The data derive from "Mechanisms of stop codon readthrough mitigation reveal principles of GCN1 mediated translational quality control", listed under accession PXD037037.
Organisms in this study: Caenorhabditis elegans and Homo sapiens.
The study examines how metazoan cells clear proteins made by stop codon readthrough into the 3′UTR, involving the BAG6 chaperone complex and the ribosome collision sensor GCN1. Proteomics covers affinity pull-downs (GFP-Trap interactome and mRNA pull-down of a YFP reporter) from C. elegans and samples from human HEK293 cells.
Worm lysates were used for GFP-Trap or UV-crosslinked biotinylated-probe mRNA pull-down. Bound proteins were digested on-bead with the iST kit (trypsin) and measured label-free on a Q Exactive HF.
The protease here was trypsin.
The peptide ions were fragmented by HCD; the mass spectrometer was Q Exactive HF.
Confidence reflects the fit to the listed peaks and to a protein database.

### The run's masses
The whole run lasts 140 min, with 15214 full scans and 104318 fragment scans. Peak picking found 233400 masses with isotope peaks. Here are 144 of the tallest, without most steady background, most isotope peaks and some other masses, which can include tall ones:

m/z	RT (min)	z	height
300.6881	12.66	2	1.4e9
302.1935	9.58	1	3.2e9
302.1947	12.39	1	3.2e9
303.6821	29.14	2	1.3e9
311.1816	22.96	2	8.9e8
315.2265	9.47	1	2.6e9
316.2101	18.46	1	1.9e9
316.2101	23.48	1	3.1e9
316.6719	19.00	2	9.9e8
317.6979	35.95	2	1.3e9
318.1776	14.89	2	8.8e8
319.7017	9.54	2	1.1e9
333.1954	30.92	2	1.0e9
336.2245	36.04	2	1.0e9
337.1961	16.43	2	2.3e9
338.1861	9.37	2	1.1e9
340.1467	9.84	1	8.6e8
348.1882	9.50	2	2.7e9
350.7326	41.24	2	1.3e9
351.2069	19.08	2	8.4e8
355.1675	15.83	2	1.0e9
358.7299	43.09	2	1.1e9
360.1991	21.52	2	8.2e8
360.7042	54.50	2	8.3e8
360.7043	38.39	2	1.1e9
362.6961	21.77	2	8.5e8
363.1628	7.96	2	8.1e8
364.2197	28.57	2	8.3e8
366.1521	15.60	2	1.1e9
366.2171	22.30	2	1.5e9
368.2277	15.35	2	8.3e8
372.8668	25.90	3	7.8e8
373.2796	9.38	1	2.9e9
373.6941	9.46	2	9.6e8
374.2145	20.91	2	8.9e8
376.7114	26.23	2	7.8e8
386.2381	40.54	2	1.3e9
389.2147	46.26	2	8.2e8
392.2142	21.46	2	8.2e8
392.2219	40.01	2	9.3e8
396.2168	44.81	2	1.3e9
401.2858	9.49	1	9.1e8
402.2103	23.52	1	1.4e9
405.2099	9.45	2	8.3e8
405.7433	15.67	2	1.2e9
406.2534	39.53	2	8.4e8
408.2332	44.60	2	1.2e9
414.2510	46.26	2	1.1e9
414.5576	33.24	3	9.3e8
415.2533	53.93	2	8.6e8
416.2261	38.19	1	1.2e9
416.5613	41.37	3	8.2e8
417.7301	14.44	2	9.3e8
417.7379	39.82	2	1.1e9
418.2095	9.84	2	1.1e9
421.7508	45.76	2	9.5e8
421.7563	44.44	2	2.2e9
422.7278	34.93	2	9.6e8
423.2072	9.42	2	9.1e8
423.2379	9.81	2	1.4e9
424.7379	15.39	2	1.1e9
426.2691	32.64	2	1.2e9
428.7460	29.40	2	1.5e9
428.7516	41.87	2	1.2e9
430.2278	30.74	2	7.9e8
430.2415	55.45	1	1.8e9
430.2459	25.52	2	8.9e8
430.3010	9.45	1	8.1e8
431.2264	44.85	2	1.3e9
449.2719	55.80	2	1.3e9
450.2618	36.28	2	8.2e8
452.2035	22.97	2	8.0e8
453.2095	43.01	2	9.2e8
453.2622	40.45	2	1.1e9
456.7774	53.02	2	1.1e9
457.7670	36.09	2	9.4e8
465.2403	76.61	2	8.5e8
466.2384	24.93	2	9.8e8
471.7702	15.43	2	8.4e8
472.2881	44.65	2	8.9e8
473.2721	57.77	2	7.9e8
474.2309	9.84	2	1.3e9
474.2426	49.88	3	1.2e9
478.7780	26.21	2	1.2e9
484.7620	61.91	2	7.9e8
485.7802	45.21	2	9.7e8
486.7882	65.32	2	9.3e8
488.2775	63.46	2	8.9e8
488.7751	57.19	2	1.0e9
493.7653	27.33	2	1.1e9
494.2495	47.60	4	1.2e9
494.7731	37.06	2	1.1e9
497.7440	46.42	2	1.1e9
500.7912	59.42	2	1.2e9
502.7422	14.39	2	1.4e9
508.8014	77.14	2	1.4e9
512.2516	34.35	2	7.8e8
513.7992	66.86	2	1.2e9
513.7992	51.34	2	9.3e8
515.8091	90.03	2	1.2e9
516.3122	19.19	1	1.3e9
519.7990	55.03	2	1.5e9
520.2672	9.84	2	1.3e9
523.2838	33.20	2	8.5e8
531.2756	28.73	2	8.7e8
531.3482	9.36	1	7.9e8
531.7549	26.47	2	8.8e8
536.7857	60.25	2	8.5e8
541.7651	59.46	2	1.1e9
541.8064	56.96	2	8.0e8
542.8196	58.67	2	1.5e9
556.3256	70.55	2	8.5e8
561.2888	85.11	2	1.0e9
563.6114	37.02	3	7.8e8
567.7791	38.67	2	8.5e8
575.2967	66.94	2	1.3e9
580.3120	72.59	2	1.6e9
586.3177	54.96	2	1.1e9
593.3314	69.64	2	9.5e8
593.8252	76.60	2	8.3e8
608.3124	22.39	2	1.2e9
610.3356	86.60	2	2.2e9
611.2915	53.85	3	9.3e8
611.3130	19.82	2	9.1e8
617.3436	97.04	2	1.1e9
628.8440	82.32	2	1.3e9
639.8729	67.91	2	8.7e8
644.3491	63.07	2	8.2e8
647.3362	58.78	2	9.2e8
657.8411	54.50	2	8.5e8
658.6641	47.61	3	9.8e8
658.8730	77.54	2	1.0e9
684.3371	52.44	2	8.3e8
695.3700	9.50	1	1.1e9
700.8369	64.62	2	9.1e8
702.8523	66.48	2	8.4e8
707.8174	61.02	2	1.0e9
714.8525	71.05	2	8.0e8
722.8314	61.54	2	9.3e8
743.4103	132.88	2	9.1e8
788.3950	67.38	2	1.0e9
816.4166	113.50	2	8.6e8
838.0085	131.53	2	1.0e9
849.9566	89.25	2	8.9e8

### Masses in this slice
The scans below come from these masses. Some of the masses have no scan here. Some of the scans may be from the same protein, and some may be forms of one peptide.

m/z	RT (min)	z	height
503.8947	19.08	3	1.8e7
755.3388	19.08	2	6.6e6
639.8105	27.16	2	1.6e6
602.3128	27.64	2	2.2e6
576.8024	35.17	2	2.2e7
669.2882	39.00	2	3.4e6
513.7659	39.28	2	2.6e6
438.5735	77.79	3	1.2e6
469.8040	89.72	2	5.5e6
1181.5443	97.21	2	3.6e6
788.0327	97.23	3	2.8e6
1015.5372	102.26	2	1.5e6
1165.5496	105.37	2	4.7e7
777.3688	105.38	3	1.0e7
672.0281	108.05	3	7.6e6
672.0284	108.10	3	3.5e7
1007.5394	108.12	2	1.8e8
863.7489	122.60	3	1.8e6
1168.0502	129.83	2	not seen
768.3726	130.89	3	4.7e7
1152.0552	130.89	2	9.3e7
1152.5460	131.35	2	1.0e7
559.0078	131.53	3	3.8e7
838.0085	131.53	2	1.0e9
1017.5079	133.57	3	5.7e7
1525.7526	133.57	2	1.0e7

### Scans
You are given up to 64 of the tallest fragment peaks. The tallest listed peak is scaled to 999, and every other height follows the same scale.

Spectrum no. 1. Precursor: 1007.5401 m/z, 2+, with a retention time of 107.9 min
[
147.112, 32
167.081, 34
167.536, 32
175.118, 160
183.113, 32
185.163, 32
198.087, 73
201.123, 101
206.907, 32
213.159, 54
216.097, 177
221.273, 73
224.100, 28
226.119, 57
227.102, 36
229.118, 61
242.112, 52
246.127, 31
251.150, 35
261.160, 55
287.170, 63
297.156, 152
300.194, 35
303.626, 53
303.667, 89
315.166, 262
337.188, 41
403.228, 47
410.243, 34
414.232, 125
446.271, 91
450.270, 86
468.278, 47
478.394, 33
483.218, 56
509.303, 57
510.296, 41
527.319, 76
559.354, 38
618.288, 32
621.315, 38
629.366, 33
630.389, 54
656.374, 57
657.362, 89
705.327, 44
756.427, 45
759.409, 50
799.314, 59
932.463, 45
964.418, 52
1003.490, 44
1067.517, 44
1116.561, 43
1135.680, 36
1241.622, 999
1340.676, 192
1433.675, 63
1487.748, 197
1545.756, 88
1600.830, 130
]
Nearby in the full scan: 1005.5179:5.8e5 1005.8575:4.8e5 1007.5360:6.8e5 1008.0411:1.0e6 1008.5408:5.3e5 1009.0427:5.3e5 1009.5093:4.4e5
Peak assignments: [(175.118, "y(1)"), (183.113, "int. TV-H2O"), (185.163, "int. VL-CO"), (198.087, "b(2)-H2O"), (201.123, "int. TV"), (213.159, "int. VL"), (216.097, "b(2)"), (226.119, "int. PQ"), (229.118, "int. VE"), (261.160, "int. LF"), (287.170, "a(3)"), (297.156, "b(3)-H2O"), (315.166, "b(3)"), (403.228, "y(3)"), (414.232, "b(4)"), (483.218, "int. PQQE"), (509.303, "b(5)-H2O"), (510.296, "b(5)-NH3"), (527.319, "b(5)"), (621.315, "y(10)^2"), (656.374, "b(6)-H2O"), (657.362, "b(6)-NH3"), (756.427, "b(7)-NH3"), (759.409, "y(6)"), (1241.622, "y(10)"), (1340.676, "y(11)"), (1487.748, "y(12)"), (1600.830, "y(13)")]
Plausible peptides:
1. NTVVLFVPQQEAWVVER: high, 99%
Source protein: Stomatin-like protein 2, mitochondrial (STOML2, Q9UJZ1, Homo sapiens)

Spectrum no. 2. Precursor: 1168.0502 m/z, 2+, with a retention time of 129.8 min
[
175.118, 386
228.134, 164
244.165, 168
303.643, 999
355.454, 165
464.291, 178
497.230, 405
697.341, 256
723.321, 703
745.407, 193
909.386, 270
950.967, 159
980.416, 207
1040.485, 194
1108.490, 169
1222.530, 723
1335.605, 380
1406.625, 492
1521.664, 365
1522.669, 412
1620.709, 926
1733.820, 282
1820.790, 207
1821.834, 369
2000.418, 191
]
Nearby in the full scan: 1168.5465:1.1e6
Peak assignments: [(175.118, "y(1)"), (228.134, "int. LN"), (497.230, "b(5)-H2O"), (697.341, "b(7)-H2O"), (723.321, "y(5)"), (909.386, "y(7)"), (980.416, "y(8)"), (1108.490, "y(9)"), (1222.530, "y(10)"), (1335.605, "y(11)"), (1406.625, "y(12)"), (1521.664, "y(13)"), (1522.669, "y(13)+i"), (1733.820, "y(15)")]
Plausible peptides:
1. ESLNASIVDAINQAADC[+57.0215]W[+31.9898]GIR: fairly high, 85%
2. another sequence or form: very low, 15%
Source protein: Stomatin-like protein 2, mitochondrial (STOML2, Q9UJZ1, Homo sapiens)

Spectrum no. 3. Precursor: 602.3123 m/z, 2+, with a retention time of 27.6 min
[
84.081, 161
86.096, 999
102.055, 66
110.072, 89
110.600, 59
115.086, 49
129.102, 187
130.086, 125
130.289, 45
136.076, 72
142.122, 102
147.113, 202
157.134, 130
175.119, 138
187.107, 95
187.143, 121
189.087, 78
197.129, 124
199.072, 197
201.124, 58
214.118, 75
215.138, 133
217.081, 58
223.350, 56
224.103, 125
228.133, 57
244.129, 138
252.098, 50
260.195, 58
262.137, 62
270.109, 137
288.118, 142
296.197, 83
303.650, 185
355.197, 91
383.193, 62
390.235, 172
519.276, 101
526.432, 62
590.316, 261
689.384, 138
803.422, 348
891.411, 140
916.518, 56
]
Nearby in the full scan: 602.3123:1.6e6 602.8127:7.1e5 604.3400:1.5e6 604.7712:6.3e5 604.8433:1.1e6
Peak assignments: [(84.081, "imm(K-NH3)"), (86.096, "imm(L/I)"), (102.055, "a(1)"), (129.102, "y(1)-H2O"), (130.086, "y(1)-NH3"), (147.113, "y(1)"), (189.087, "a(2)"), (199.072, "b(2)-H2O"), (214.118, "int. NV"), (217.081, "b(2)"), (228.133, "int. IN"), (244.129, "int. GK[+58.0055]"), (270.109, "b(3)-H2O"), (288.118, "b(3)"), (383.193, "b(4)-H2O"), (390.235, "y(3)"), (519.276, "y(4)"), (590.316, "y(5)"), (689.384, "y(6)"), (803.422, "y(7)"), (916.518, "y(8)")]
Plausible peptides:
1. ESAINVAEGK[+58.0055]K: medium, 75%
2. another sequence or form: very low, 25%
Source protein: Stomatin-like protein 2, mitochondrial (STOML2, Q9UJZ1, Homo sapiens), if the peptide is right

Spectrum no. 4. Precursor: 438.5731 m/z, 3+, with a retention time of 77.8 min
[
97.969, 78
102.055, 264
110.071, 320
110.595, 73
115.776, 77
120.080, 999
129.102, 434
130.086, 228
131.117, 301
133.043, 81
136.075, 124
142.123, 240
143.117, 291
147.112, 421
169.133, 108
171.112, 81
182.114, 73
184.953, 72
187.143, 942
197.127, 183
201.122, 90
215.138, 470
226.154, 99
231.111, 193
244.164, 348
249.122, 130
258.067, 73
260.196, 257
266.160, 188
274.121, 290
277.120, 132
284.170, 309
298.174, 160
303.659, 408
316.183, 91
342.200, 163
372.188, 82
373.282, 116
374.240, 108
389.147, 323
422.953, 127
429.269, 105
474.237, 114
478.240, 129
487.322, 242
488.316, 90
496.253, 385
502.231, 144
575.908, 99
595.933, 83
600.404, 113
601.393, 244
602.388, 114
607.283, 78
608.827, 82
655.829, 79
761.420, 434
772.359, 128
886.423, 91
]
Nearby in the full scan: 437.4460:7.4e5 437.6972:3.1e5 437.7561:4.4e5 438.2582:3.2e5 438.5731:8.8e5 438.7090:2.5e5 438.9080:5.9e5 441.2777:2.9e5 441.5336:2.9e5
Peak assignments: [(102.055, "imm(E)"), (110.071, "imm(H)"), (120.080, "imm(F)"), (129.102, "y(1)-H2O"), (130.086, "y(1)-NH3"), (147.112, "y(1)"), (187.143, "a(2)"), (197.127, "b(2)-H2O"), (215.138, "b(2)"), (266.160, "y(2)-H2O"), (284.170, "y(2)"), (298.174, "int. TLT-H2O"), (316.183, "int. TLT"), (429.269, "b(4)"), (478.240, "y(4)-H2O"), (496.253, "y(4)"), (607.283, "y(5)-H2O"), (772.359, "y(6)")]
Plausible peptides:
1. ITLTLFEPDHK: high, 99%
Source protein: Ubinuclein-1 (UBN1, Q9NPG3, Homo sapiens)

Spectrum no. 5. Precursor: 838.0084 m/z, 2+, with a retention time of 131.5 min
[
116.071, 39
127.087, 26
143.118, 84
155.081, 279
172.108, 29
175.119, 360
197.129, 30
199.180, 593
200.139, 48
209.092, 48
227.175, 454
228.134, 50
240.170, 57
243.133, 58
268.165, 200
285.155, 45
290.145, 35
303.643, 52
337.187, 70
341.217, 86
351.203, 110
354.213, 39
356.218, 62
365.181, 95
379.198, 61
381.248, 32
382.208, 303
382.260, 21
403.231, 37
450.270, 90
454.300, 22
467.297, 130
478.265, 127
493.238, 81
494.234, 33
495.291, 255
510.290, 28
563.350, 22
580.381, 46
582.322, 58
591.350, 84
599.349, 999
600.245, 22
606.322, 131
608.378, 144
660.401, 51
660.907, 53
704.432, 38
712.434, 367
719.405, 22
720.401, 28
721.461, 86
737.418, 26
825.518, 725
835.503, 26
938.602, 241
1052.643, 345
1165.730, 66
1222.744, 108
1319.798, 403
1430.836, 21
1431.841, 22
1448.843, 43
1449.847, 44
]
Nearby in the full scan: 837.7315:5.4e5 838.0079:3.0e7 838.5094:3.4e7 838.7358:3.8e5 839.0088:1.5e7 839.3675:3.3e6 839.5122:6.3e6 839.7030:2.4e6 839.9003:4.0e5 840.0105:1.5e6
Peak assignments: [(127.087, "int. PG-CO"), (155.081, "int. PG"), (175.119, "y(1)"), (197.129, "int. PV"), (199.180, "a(2)"), (200.139, "int. LN-CO"), (227.175, "b(2)"), (228.134, "int. LN"), (243.133, "int. LE"), (268.165, "int. PGL"), (285.155, "int. GLN"), (290.145, "y(2)"), (341.217, "int. LNI"), (356.218, "b(3)"), (382.208, "int. PGLN"), (403.231, "y(3)"), (454.300, "int. LNIL"), (495.291, "int. PGLNI"), (510.290, "b(5)"), (582.322, "y(5)-NH3"), (599.349, "y(5)"), (608.378, "int. PGLNIL"), (660.401, "y(12)^2"), (660.907, "y(12)^2+i"), (712.434, "y(6)"), (719.405, "b(7)-H2O"), (737.418, "b(7)"), (825.518, "y(7)"), (938.602, "y(8)"), (1052.643, "y(9)"), (1165.730, "y(10)"), (1222.744, "y(11)"), (1319.798, "y(12)"), (1430.836, "y(13)-H2O"), (1431.841, "y(13)-H2O+i"), (1448.843, "y(13)"), (1449.847, "y(13)+i")]
Plausible peptides:
1. ILEPGLNILIPVLDR: high, 99%
Source protein: Stomatin-like protein 2, mitochondrial (STOML2, Q9UJZ1, Homo sapiens)

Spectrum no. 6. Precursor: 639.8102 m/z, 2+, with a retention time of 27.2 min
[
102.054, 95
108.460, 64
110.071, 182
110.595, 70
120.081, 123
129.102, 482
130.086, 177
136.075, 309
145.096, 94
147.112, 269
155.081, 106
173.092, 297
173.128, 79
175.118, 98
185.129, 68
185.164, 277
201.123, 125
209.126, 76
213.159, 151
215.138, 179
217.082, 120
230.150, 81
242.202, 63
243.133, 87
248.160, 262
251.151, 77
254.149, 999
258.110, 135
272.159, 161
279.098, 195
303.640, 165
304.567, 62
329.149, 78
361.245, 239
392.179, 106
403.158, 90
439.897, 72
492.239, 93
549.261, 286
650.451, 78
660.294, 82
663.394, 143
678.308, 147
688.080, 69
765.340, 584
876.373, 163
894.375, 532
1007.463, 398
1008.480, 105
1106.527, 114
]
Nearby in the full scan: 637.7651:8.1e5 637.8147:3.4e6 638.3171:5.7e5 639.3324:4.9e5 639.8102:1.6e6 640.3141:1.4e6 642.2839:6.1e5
Peak assignments: [(102.054, "imm(E)"), (145.096, "a(2)"), (155.081, "b(2)-H2O"), (173.092, "b(2)"), (173.128, "int. TV-CO"), (185.164, "int. VL-CO"), (201.123, "int. TV"), (213.159, "int. VL"), (215.138, "int. LE-CO"), (217.082, "y(2)-H2O"), (243.133, "int. LE"), (254.149, "b(3)-H2O"), (272.159, "b(3)"), (492.239, "y(4)"), (549.261, "y(5)"), (660.294, "y(6)-H2O"), (678.308, "y(6)"), (765.340, "y(7)"), (876.373, "y(8)-H2O"), (894.375, "y(8)"), (1007.463, "y(9)"), (1106.527, "y(10)")]
Plausible peptides:
1. ATVLESEGTRES: high, 99%
Source protein: Stomatin-like protein 2, mitochondrial (STOML2, Q9UJZ1, Homo sapiens)

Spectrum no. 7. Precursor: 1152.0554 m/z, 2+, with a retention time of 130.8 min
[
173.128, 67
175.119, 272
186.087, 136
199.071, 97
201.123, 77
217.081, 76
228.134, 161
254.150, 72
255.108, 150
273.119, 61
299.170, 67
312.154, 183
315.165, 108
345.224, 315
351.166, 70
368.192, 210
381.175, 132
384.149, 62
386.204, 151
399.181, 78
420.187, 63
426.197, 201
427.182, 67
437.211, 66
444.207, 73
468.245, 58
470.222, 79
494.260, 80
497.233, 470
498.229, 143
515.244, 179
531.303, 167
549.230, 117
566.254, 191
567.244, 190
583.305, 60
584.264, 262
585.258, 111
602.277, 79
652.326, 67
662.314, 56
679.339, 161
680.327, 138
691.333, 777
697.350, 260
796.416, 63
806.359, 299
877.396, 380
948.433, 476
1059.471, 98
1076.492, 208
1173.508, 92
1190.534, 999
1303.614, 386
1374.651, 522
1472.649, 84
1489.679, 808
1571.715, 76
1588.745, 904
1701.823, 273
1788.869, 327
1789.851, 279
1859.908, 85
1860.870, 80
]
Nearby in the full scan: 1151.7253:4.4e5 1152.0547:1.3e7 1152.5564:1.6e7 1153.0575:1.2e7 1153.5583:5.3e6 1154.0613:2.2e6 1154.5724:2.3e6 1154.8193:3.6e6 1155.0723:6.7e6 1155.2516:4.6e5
Relative to scan 2, this peptide measures about 31.99 Da lighter. The peaks in common include scan 2's y(1). Shifted by that mass: that scan's y(5) to 691.333, y(7) to 877.396, y(8) to 948.433, y(9) to 1076.492, y(10) to 1190.534.
Peak assignments: [(173.128, "int. SL-CO"), (175.119, "y(1)"), (186.087, "int. NA"), (199.071, "b(2)-H2O"), (201.123, "int. SL"), (217.081, "b(2)"), (228.134, "int. LN"), (255.108, "int. NAS-H2O"), (273.119, "int. NAS"), (299.170, "int. LNA"), (312.154, "b(3)-H2O"), (315.165, "int. SLN"), (345.224, "y(3)"), (386.204, "int. SLNA"), (426.197, "b(4)-H2O"), (427.182, "b(4)-NH3"), (444.207, "b(4)"), (497.233, "b(5)-H2O"), (515.244, "b(5)"), (531.303, "y(4)"), (584.264, "b(6)-H2O"), (602.277, "b(6)"), (691.333, "y(5)"), (697.350, "b(7)-H2O"), (796.416, "b(8)-H2O"), (806.359, "y(6)"), (877.396, "y(7)"), (948.433, "y(8)"), (1059.471, "y(9)-NH3"), (1076.492, "y(9)"), (1173.508, "y(10)-NH3"), (1190.534, "y(10)"), (1303.614, "y(11)"), (1374.651, "y(12)"), (1472.649, "y(13)-NH3"), (1489.679, "y(13)"), (1571.715, "y(14)-NH3"), (1588.745, "y(14)"), (1701.823, "y(15)"), (1788.869, "y(16)"), (1859.908, "y(17)")]
Plausible peptides:
1. ESLNASIVDAINQAADC[+57.0215]WGIR: high, 99%
Source protein: Stomatin-like protein 2, mitochondrial (STOML2, Q9UJZ1, Homo sapiens)

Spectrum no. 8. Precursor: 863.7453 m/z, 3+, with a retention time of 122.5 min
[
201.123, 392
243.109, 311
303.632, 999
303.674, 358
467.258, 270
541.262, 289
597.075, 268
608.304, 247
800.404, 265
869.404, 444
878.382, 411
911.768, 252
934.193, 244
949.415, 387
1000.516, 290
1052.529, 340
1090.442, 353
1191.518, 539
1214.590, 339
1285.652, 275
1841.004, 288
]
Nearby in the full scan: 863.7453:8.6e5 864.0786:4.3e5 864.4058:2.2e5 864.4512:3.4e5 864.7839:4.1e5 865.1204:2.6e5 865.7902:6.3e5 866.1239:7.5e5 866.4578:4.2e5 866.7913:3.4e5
Peak assignments: nothing assigned
Plausible peptides: not identified

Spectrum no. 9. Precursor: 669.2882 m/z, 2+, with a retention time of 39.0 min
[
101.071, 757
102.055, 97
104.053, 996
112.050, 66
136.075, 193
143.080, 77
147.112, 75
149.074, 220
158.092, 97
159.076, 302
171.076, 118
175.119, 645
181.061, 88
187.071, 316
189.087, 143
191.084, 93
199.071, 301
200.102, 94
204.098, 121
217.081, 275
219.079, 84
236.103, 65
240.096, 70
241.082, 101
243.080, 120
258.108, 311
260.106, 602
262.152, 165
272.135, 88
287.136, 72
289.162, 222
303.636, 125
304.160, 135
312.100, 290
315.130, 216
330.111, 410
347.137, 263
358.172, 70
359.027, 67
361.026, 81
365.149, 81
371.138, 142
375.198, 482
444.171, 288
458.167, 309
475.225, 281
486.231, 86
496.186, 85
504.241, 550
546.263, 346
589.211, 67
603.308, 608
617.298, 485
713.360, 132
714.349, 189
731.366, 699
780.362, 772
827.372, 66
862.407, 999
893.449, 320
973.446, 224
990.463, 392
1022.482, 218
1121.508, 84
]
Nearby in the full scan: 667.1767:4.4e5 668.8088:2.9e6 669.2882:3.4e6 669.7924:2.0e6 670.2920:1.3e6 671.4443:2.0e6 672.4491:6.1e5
Peak assignments: [(101.071, "imm(Q)"), (102.055, "a(1)"), (104.053, "imm(M)"), (158.092, "y(1)-NH3"), (175.119, "y(1)"), (189.087, "a(2)"), (191.084, "int. SM-CO"), (199.071, "b(2)-H2O"), (217.081, "b(2)"), (219.079, "int. SM"), (260.106, "int. MQ"), (287.136, "y(2)-NH3"), (304.160, "y(2)"), (330.111, "b(3)-H2O"), (347.137, "int. SMQ"), (358.172, "y(3)-NH3"), (375.198, "y(3)"), (458.167, "b(4)-H2O"), (486.231, "y(4)-H2O"), (504.241, "y(4)"), (589.211, "b(5)-H2O"), (603.308, "y(5)"), (713.360, "y(6)-H2O"), (731.366, "y(6)"), (862.407, "y(7)"), (973.446, "y(8)-NH3"), (990.463, "y(8)"), (1121.508, "y(9)")]
Plausible peptides:
1. ESMQMQVEAER: fairly high, 90%
Source protein: Stomatin-like protein 2, mitochondrial (STOML2, Q9UJZ1, Homo sapiens)
Likely co-fragmented peptide: DAQELYAAGENR [z=2] - b(2) 187.071, y(2) 289.162, b(3) 315.130, b(4) 444.171, y(4) 475.225, y(5) 546.263, y(6) 617.298, y(7) 780.362, y(8) 893.449, y(9) 1022.482

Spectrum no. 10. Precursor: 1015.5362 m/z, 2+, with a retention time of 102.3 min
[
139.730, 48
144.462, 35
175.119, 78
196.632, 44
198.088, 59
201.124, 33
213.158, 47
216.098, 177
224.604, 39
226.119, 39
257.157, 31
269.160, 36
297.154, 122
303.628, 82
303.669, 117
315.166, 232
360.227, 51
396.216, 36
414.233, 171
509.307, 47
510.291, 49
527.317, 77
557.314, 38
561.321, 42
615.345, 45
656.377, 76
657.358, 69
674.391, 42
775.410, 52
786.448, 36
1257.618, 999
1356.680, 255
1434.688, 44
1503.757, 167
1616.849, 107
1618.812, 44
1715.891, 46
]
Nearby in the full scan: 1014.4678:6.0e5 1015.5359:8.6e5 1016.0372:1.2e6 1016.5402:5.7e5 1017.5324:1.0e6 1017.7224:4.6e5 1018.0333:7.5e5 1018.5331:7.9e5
Against scan 1, this peptide measures about 15.99 Da heavier. Recurring here: that scan's b(2), b(3), b(4), b(5) and y(1). Moved by the same mass: that scan's y(6) to 775.410, y(10) to 1257.618, y(11) to 1356.680, y(12) to 1503.757, y(13) to 1616.849.
Peak assignments: [(175.119, "y(1)"), (198.088, "b(2)-H2O"), (201.124, "int. TV"), (213.158, "int. VL"), (216.098, "b(2)"), (226.119, "int. PQ"), (297.154, "b(3)-H2O"), (315.166, "b(3)"), (360.227, "int. VLF"), (414.233, "b(4)"), (509.307, "b(5)-H2O"), (510.291, "b(5)-NH3"), (527.317, "b(5)"), (656.377, "b(6)-H2O"), (657.358, "b(6)-NH3"), (674.391, "b(6)"), (775.410, "y(6)"), (1257.618, "y(10)"), (1356.680, "y(11)"), (1503.757, "y(12)"), (1616.849, "y(13)"), (1715.891, "y(14)")]
Plausible peptides:
1. NTVVLFVPQQEAW[+15.9949]VVER: medium, 70%
2. another sequence or form: very low, 30%
Source protein: Stomatin-like protein 2, mitochondrial (STOML2, Q9UJZ1, Homo sapiens), if the peptide is right

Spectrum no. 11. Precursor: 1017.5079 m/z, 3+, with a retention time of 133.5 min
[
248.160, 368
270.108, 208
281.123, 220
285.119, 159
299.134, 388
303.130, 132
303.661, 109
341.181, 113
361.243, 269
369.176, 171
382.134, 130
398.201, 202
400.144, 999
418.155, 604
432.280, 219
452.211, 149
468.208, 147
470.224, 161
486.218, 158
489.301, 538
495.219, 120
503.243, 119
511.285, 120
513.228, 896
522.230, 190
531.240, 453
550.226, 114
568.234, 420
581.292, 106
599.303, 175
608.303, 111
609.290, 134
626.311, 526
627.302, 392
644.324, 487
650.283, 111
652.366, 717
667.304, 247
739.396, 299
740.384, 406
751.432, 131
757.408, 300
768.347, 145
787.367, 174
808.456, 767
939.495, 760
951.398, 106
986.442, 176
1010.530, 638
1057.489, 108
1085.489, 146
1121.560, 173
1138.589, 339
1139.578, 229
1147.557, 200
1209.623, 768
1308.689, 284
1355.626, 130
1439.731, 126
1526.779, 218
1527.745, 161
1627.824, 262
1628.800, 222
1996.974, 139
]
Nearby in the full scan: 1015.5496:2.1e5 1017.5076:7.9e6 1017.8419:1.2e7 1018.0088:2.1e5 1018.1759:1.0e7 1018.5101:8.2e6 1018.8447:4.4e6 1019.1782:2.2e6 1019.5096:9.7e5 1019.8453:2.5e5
Peak assignments: [(248.160, "y(2)"), (270.108, "int. PGD"), (281.123, "int. PSN-H2O"), (285.119, "int. SNT-H2O"), (299.134, "int. PSN"), (303.130, "int. SNT"), (361.243, "y(3)"), (369.176, "int. PGDV"), (400.144, "b(4)-H2O"), (418.155, "b(4)"), (432.280, "y(4)"), (470.224, "int. PGDVT"), (489.301, "y(5)"), (503.243, "a(5)"), (513.228, "b(5)-H2O"), (531.240, "b(5)"), (568.234, "int. PSNPGD"), (626.311, "b(6)-H2O"), (627.302, "b(6)-NH3"), (644.324, "b(6)"), (652.366, "y(6)"), (739.396, "b(7)-H2O"), (740.384, "b(7)-NH3"), (751.432, "y(7)"), (757.408, "b(7)"), (808.456, "y(8)"), (939.495, "y(9)"), (1010.530, "y(10)"), (1121.560, "y(11)-NH3"), (1138.589, "y(11)"), (1147.557, "y(23)^2"), (1308.689, "y(13)"), (1439.731, "y(14)"), (1526.779, "y(15)"), (1627.824, "y(16)")]
Plausible peptides:
1. DSNTILLPSNPGDVTSMVAQAMGVYGALTK: high, 99%
Source protein: Stomatin-like protein 2, mitochondrial (STOML2, Q9UJZ1, Homo sapiens)

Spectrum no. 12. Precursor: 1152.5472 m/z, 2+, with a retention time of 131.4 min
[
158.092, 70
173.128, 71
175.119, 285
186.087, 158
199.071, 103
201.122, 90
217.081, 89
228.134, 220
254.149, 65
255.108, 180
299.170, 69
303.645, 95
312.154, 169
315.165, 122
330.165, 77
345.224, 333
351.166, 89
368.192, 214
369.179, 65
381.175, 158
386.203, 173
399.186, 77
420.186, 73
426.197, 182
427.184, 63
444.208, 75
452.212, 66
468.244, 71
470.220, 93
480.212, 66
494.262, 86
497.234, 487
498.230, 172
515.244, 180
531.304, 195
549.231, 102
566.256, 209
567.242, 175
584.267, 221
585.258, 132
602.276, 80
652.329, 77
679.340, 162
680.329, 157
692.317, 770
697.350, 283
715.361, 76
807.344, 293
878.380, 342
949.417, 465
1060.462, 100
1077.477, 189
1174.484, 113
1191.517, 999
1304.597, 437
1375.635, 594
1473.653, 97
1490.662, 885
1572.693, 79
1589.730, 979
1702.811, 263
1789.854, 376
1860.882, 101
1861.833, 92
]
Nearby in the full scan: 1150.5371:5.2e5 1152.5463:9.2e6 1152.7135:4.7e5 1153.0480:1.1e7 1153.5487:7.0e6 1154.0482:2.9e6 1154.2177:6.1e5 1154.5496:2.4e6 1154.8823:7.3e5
Peak assignments: nothing assigned
Plausible peptides: unassigned

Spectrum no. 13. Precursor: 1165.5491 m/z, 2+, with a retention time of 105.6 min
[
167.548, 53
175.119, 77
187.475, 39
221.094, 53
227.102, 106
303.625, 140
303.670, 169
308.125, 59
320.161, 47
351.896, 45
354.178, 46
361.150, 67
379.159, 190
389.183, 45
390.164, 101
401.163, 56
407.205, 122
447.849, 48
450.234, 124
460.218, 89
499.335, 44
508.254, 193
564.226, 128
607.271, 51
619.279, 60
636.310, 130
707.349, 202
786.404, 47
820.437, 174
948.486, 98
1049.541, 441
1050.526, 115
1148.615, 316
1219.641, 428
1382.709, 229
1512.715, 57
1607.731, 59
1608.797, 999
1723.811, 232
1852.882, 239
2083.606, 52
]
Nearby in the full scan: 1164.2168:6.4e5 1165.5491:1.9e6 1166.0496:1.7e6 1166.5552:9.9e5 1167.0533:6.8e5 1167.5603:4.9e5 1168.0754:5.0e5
Peak assignments: [(175.119, "y(1)"), (221.094, "int. YG"), (227.102, "int. PE"), (308.125, "int. SYG"), (320.161, "int. YGV"), (361.150, "b(4)-H2O"), (379.159, "b(4)"), (390.164, "int. PEY"), (401.163, "int. GVED"), (407.205, "y(3)"), (460.218, "b(5)-H2O"), (508.254, "y(4)"), (607.271, "b(6)"), (619.279, "y(5)-NH3"), (636.310, "y(5)"), (707.349, "y(6)"), (820.437, "y(7)"), (948.486, "y(8)"), (1049.541, "y(9)"), (1148.615, "y(10)"), (1219.641, "y(11)"), (1382.709, "y(12)"), (1608.797, "y(14)"), (1723.811, "y(15)"), (1852.882, "y(16)")]
Plausible peptides:
1. ASYGVEDPEYAVTQLAQTTMR: high, 99%
Source protein: Stomatin-like protein 2, mitochondrial (STOML2, Q9UJZ1, Homo sapiens)

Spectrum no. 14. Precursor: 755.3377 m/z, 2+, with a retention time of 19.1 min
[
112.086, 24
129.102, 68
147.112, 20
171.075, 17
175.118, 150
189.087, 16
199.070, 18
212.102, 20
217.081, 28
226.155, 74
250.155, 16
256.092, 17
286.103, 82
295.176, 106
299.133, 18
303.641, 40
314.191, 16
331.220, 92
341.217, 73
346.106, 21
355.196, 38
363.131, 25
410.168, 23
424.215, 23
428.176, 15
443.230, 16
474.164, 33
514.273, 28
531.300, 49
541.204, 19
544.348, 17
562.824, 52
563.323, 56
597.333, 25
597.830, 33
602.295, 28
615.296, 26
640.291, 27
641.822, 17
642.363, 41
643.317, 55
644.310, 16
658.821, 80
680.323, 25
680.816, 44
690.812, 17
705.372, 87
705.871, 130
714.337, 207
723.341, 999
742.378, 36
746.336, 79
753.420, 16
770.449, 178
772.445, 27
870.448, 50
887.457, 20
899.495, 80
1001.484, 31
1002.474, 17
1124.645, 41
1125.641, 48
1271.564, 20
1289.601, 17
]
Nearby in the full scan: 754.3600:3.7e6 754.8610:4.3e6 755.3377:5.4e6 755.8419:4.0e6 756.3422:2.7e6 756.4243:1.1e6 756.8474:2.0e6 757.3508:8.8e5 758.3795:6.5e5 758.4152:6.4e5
Peak assignments: [(112.086, "imm(R-NH3)"), (175.118, "y(1)"), (189.087, "a(2)"), (199.070, "b(2)-H2O"), (217.081, "b(2)"), (314.191, "y(2)-NH3"), (331.220, "y(2)"), (346.106, "b(3)-H2O"), (428.176, "b(4)-CH4SO"), (443.230, "y(3)-NH3"), (474.164, "b(4)-H2O"), (514.273, "y(4)-NH3"), (531.300, "y(4)"), (643.317, "y(5)-NH3"), (658.821, "y(11)-CH4SO^2"), (690.812, "y(11)^2"), (723.341, "p-CH4SO^2"), (742.378, "y(6)-NH3"), (746.336, "p-H2O^2"), (870.448, "y(7)-NH3"), (887.457, "y(7)"), (1001.484, "y(8)-NH3"), (1271.564, "b(11)-CH4SO")]
Plausible peptides:
1. ESM[+15.9949]QMQVEAERR: high, 99%
Source protein: Stomatin-like protein 2, mitochondrial (STOML2, Q9UJZ1, Homo sapiens)

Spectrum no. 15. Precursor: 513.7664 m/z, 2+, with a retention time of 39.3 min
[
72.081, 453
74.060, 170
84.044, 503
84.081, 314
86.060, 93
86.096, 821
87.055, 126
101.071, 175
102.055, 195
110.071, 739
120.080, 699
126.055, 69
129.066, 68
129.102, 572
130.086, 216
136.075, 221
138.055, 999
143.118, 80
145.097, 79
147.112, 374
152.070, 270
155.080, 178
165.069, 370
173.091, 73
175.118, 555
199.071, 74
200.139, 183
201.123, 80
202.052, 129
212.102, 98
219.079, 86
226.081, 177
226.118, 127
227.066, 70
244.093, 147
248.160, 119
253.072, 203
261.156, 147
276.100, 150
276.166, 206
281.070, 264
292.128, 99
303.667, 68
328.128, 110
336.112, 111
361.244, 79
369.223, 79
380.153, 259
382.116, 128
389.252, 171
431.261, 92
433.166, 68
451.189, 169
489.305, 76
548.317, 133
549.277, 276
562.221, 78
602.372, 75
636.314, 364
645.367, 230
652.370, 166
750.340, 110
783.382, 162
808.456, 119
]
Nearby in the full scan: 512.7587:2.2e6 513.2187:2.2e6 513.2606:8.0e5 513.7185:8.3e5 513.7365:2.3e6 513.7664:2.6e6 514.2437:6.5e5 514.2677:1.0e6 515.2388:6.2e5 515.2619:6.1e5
Against scan 11, this peptide measures about 2023.98 Da lighter. Recurring here: scan 11's y(2), y(3), y(5), y(6) and y(8).
Peak assignments: [(72.081, "imm(V)"), (74.060, "imm(T)"), (84.081, "imm(K-NH3)"), (86.096, "imm(L/I)"), (129.102, "y(1)-H2O"), (130.086, "y(1)-NH3"), (136.075, "imm(Y)"), (147.112, "y(1)"), (155.080, "b(2)-CH4SO"), (212.102, "b(3)-CH4SO"), (219.079, "b(2)"), (248.160, "y(2)"), (276.100, "b(3)"), (292.128, "int. YGA"), (361.244, "y(3)"), (489.305, "y(5)"), (652.370, "y(6)"), (808.456, "y(8)")]
Plausible peptides:
1. AM[+15.9949]GVYGALTK: fairly high, 95%
Source protein: Stomatin-like protein 2, mitochondrial (STOML2, Q9UJZ1, Homo sapiens)

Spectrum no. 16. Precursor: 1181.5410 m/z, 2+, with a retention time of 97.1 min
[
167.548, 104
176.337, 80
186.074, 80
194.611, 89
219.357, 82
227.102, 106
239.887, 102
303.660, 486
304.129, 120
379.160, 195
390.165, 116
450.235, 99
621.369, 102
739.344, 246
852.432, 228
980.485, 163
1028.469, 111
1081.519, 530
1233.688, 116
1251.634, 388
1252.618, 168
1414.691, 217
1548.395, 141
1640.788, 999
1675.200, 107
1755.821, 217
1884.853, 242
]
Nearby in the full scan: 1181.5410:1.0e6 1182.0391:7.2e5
Relative to scan 13, the neutral mass is about 31.98 Da heavier. The peaks in common include that scan's b(4). Shifted by that mass: that scan's y(6) to 739.344, y(7) to 852.432, y(8) to 980.485, y(9) to 1081.519, y(11) to 1251.634.
Peak assignments: [(227.102, "int. PE"), (304.129, "b(3)-H2O"), (379.160, "b(4)"), (390.165, "int. PEY"), (739.344, "y(6)"), (852.432, "y(7)"), (980.485, "y(8)"), (1081.519, "y(9)"), (1251.634, "y(11)"), (1414.691, "y(12)"), (1640.788, "y(14)"), (1755.821, "y(15)"), (1884.853, "y(16)")]
Plausible peptides:
1. ASYGVEDPEYAVTQLAQTTM[+31.9898]R: fairly high, 85%
2. another sequence or form: very low, 15%
Source protein: Stomatin-like protein 2, mitochondrial (STOML2, Q9UJZ1, Homo sapiens)

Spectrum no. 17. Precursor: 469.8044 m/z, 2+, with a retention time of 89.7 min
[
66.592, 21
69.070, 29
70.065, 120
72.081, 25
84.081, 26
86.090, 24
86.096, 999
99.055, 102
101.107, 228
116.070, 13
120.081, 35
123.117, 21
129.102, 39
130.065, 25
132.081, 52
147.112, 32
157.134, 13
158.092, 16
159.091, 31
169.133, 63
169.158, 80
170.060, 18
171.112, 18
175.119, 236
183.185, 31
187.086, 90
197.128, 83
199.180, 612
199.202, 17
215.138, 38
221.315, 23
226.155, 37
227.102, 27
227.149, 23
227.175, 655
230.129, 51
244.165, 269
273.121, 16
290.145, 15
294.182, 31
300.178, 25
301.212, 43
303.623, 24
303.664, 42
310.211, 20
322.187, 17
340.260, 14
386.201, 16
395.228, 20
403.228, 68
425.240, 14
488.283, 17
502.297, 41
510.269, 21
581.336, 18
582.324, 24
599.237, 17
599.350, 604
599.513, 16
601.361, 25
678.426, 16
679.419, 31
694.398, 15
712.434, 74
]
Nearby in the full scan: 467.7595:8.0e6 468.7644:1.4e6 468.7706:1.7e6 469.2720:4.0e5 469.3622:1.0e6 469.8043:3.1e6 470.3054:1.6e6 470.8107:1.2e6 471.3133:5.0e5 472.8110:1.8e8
Compared with scan 5, this peptide measures about 736.41 Da lighter. Shared peaks include scan 5's b(2), y(1), y(2), y(3), y(5) and y(6).
Peak assignments: [(70.065, "imm(P)"), (72.081, "imm(V)"), (86.096, "imm(L/I)"), (158.092, "y(1)-NH3"), (169.133, "int. PV-CO"), (175.119, "y(1)"), (197.128, "int. PV"), (199.180, "a(2)"), (227.175, "b(2)"), (273.121, "y(2)-NH3"), (290.145, "y(2)"), (300.178, "y(5)^2"), (310.211, "int. IPV"), (340.260, "b(3)"), (386.201, "y(3)-NH3"), (403.228, "y(3)"), (425.240, "int. PVLD"), (502.297, "y(4)"), (581.336, "y(5)-H2O"), (582.324, "y(5)-NH3"), (599.350, "y(5)"), (712.434, "y(6)")]
Plausible peptides:
1. ILIPVLDR: high, 99%
Source protein: Stomatin-like protein 2, mitochondrial (STOML2, Q9UJZ1, Homo sapiens)

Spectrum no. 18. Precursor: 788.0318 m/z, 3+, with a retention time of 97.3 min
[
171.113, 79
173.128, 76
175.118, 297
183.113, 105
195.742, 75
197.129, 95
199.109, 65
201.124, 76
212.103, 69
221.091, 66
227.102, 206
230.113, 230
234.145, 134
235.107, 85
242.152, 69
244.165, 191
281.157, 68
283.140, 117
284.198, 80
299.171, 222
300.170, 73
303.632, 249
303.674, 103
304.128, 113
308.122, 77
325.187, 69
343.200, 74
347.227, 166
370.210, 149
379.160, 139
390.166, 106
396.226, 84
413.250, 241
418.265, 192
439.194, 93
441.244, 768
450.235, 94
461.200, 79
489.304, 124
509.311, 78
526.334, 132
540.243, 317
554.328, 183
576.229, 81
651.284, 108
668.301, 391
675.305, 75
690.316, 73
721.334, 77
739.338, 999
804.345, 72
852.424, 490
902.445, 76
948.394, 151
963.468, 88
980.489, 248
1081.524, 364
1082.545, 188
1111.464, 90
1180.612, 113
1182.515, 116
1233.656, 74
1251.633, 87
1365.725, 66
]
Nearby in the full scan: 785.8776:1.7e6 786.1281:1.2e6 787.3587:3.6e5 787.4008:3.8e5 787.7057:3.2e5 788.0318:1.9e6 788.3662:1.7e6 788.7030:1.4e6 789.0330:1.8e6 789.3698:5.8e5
The same neutral mass as scan 16, at another charge and at about the same time. Recurring here: scan 16's b(4), y(6), y(7), y(8), y(9) and y(11).
Peak assignments: [(171.113, "int. AV"), (173.128, "int. VT-CO"), (175.118, "y(1)"), (183.113, "int. VT-H2O"), (199.109, "int. PE-CO"), (201.124, "int. VT"), (212.103, "int. TQ-H2O"), (221.091, "int. YG"), (227.102, "int. PE"), (230.113, "int. TQ"), (235.107, "int. YA"), (304.128, "b(3)-H2O"), (308.122, "int. SYG"), (325.187, "int. TQL-H2O"), (343.200, "int. TQL"), (379.160, "b(4)"), (390.166, "int. PEY"), (439.194, "y(3)"), (441.244, "int. QLAQ"), (461.200, "int. PEYA"), (540.243, "y(4)"), (651.284, "y(5)-NH3"), (668.301, "y(5)"), (721.334, "y(6)-H2O"), (739.338, "y(6)"), (852.424, "y(7)"), (948.394, "b(9)"), (963.468, "y(8)-NH3"), (980.489, "y(8)"), (1081.524, "y(9)"), (1111.464, "b(10)"), (1180.612, "y(10)"), (1251.633, "y(11)")]
Plausible peptides:
1. ASYGVEDPEYAVTQLAQTTM[+31.9898]R: fairly high, 90%
Source protein: Stomatin-like protein 2, mitochondrial (STOML2, Q9UJZ1, Homo sapiens)

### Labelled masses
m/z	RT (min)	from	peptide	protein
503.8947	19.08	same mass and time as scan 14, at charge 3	ESM[+15.9949]QMQVEAERR	STOML2
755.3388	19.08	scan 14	ESM[+15.9949]QMQVEAERR	STOML2
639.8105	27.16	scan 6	ATVLESEGTRES	STOML2
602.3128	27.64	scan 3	ESAINVAEGK[+58.0055]K (uncertain)	STOML2, if the peptide is right
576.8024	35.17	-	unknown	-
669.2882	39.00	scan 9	ESMQMQVEAER	STOML2
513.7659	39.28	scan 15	AM[+15.9949]GVYGALTK	STOML2
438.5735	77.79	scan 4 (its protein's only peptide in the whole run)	ITLTLFEPDHK	UBN1 (rests on one peptide)
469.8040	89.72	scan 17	ILIPVLDR	STOML2
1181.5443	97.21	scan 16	ASYGVEDPEYAVTQLAQTTM[+31.9898]R	STOML2
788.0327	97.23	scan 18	ASYGVEDPEYAVTQLAQTTM[+31.9898]R	STOML2
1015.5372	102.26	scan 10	NTVVLFVPQQEAW[+15.9949]VVER (uncertain)	STOML2, if the peptide is right
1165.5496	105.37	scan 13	ASYGVEDPEYAVTQLAQTTMR	STOML2
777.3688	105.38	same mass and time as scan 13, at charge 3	ASYGVEDPEYAVTQLAQTTMR	STOML2
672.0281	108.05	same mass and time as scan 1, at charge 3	NTVVLFVPQQEAWVVER	STOML2
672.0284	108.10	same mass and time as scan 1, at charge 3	NTVVLFVPQQEAWVVER	STOML2
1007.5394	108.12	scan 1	NTVVLFVPQQEAWVVER	STOML2
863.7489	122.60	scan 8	unknown	-
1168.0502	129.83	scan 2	ESLNASIVDAINQAADC[+57.0215]W[+31.9898]GIR	STOML2
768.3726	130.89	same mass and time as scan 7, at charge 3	ESLNASIVDAINQAADC[+57.0215]WGIR	STOML2
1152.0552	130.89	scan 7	ESLNASIVDAINQAADC[+57.0215]WGIR	STOML2
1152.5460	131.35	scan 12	unknown	-
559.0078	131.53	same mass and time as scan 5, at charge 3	ILEPGLNILIPVLDR	STOML2
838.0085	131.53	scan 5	ILEPGLNILIPVLDR	STOML2
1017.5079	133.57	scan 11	DSNTILLPSNPGDVTSMVAQAMGVYGALTK	STOML2
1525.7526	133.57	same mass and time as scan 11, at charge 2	DSNTILLPSNPGDVTSMVAQAMGVYGALTK	STOML2

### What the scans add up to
- Scans 1, 2, 5, 6, 7, 9, 11, 13, 14, 15, 16, 17 and 18: 10 peptides of Stomatin-like protein 2, mitochondrial (STOML2, Q9UJZ1, Homo sapiens). These scans cover residues 35-51, 58-72, 115-135, 151-171, 188-199, 202-213 and 292-321 of its 356 residues. Scans 3 and 10 may belong here too.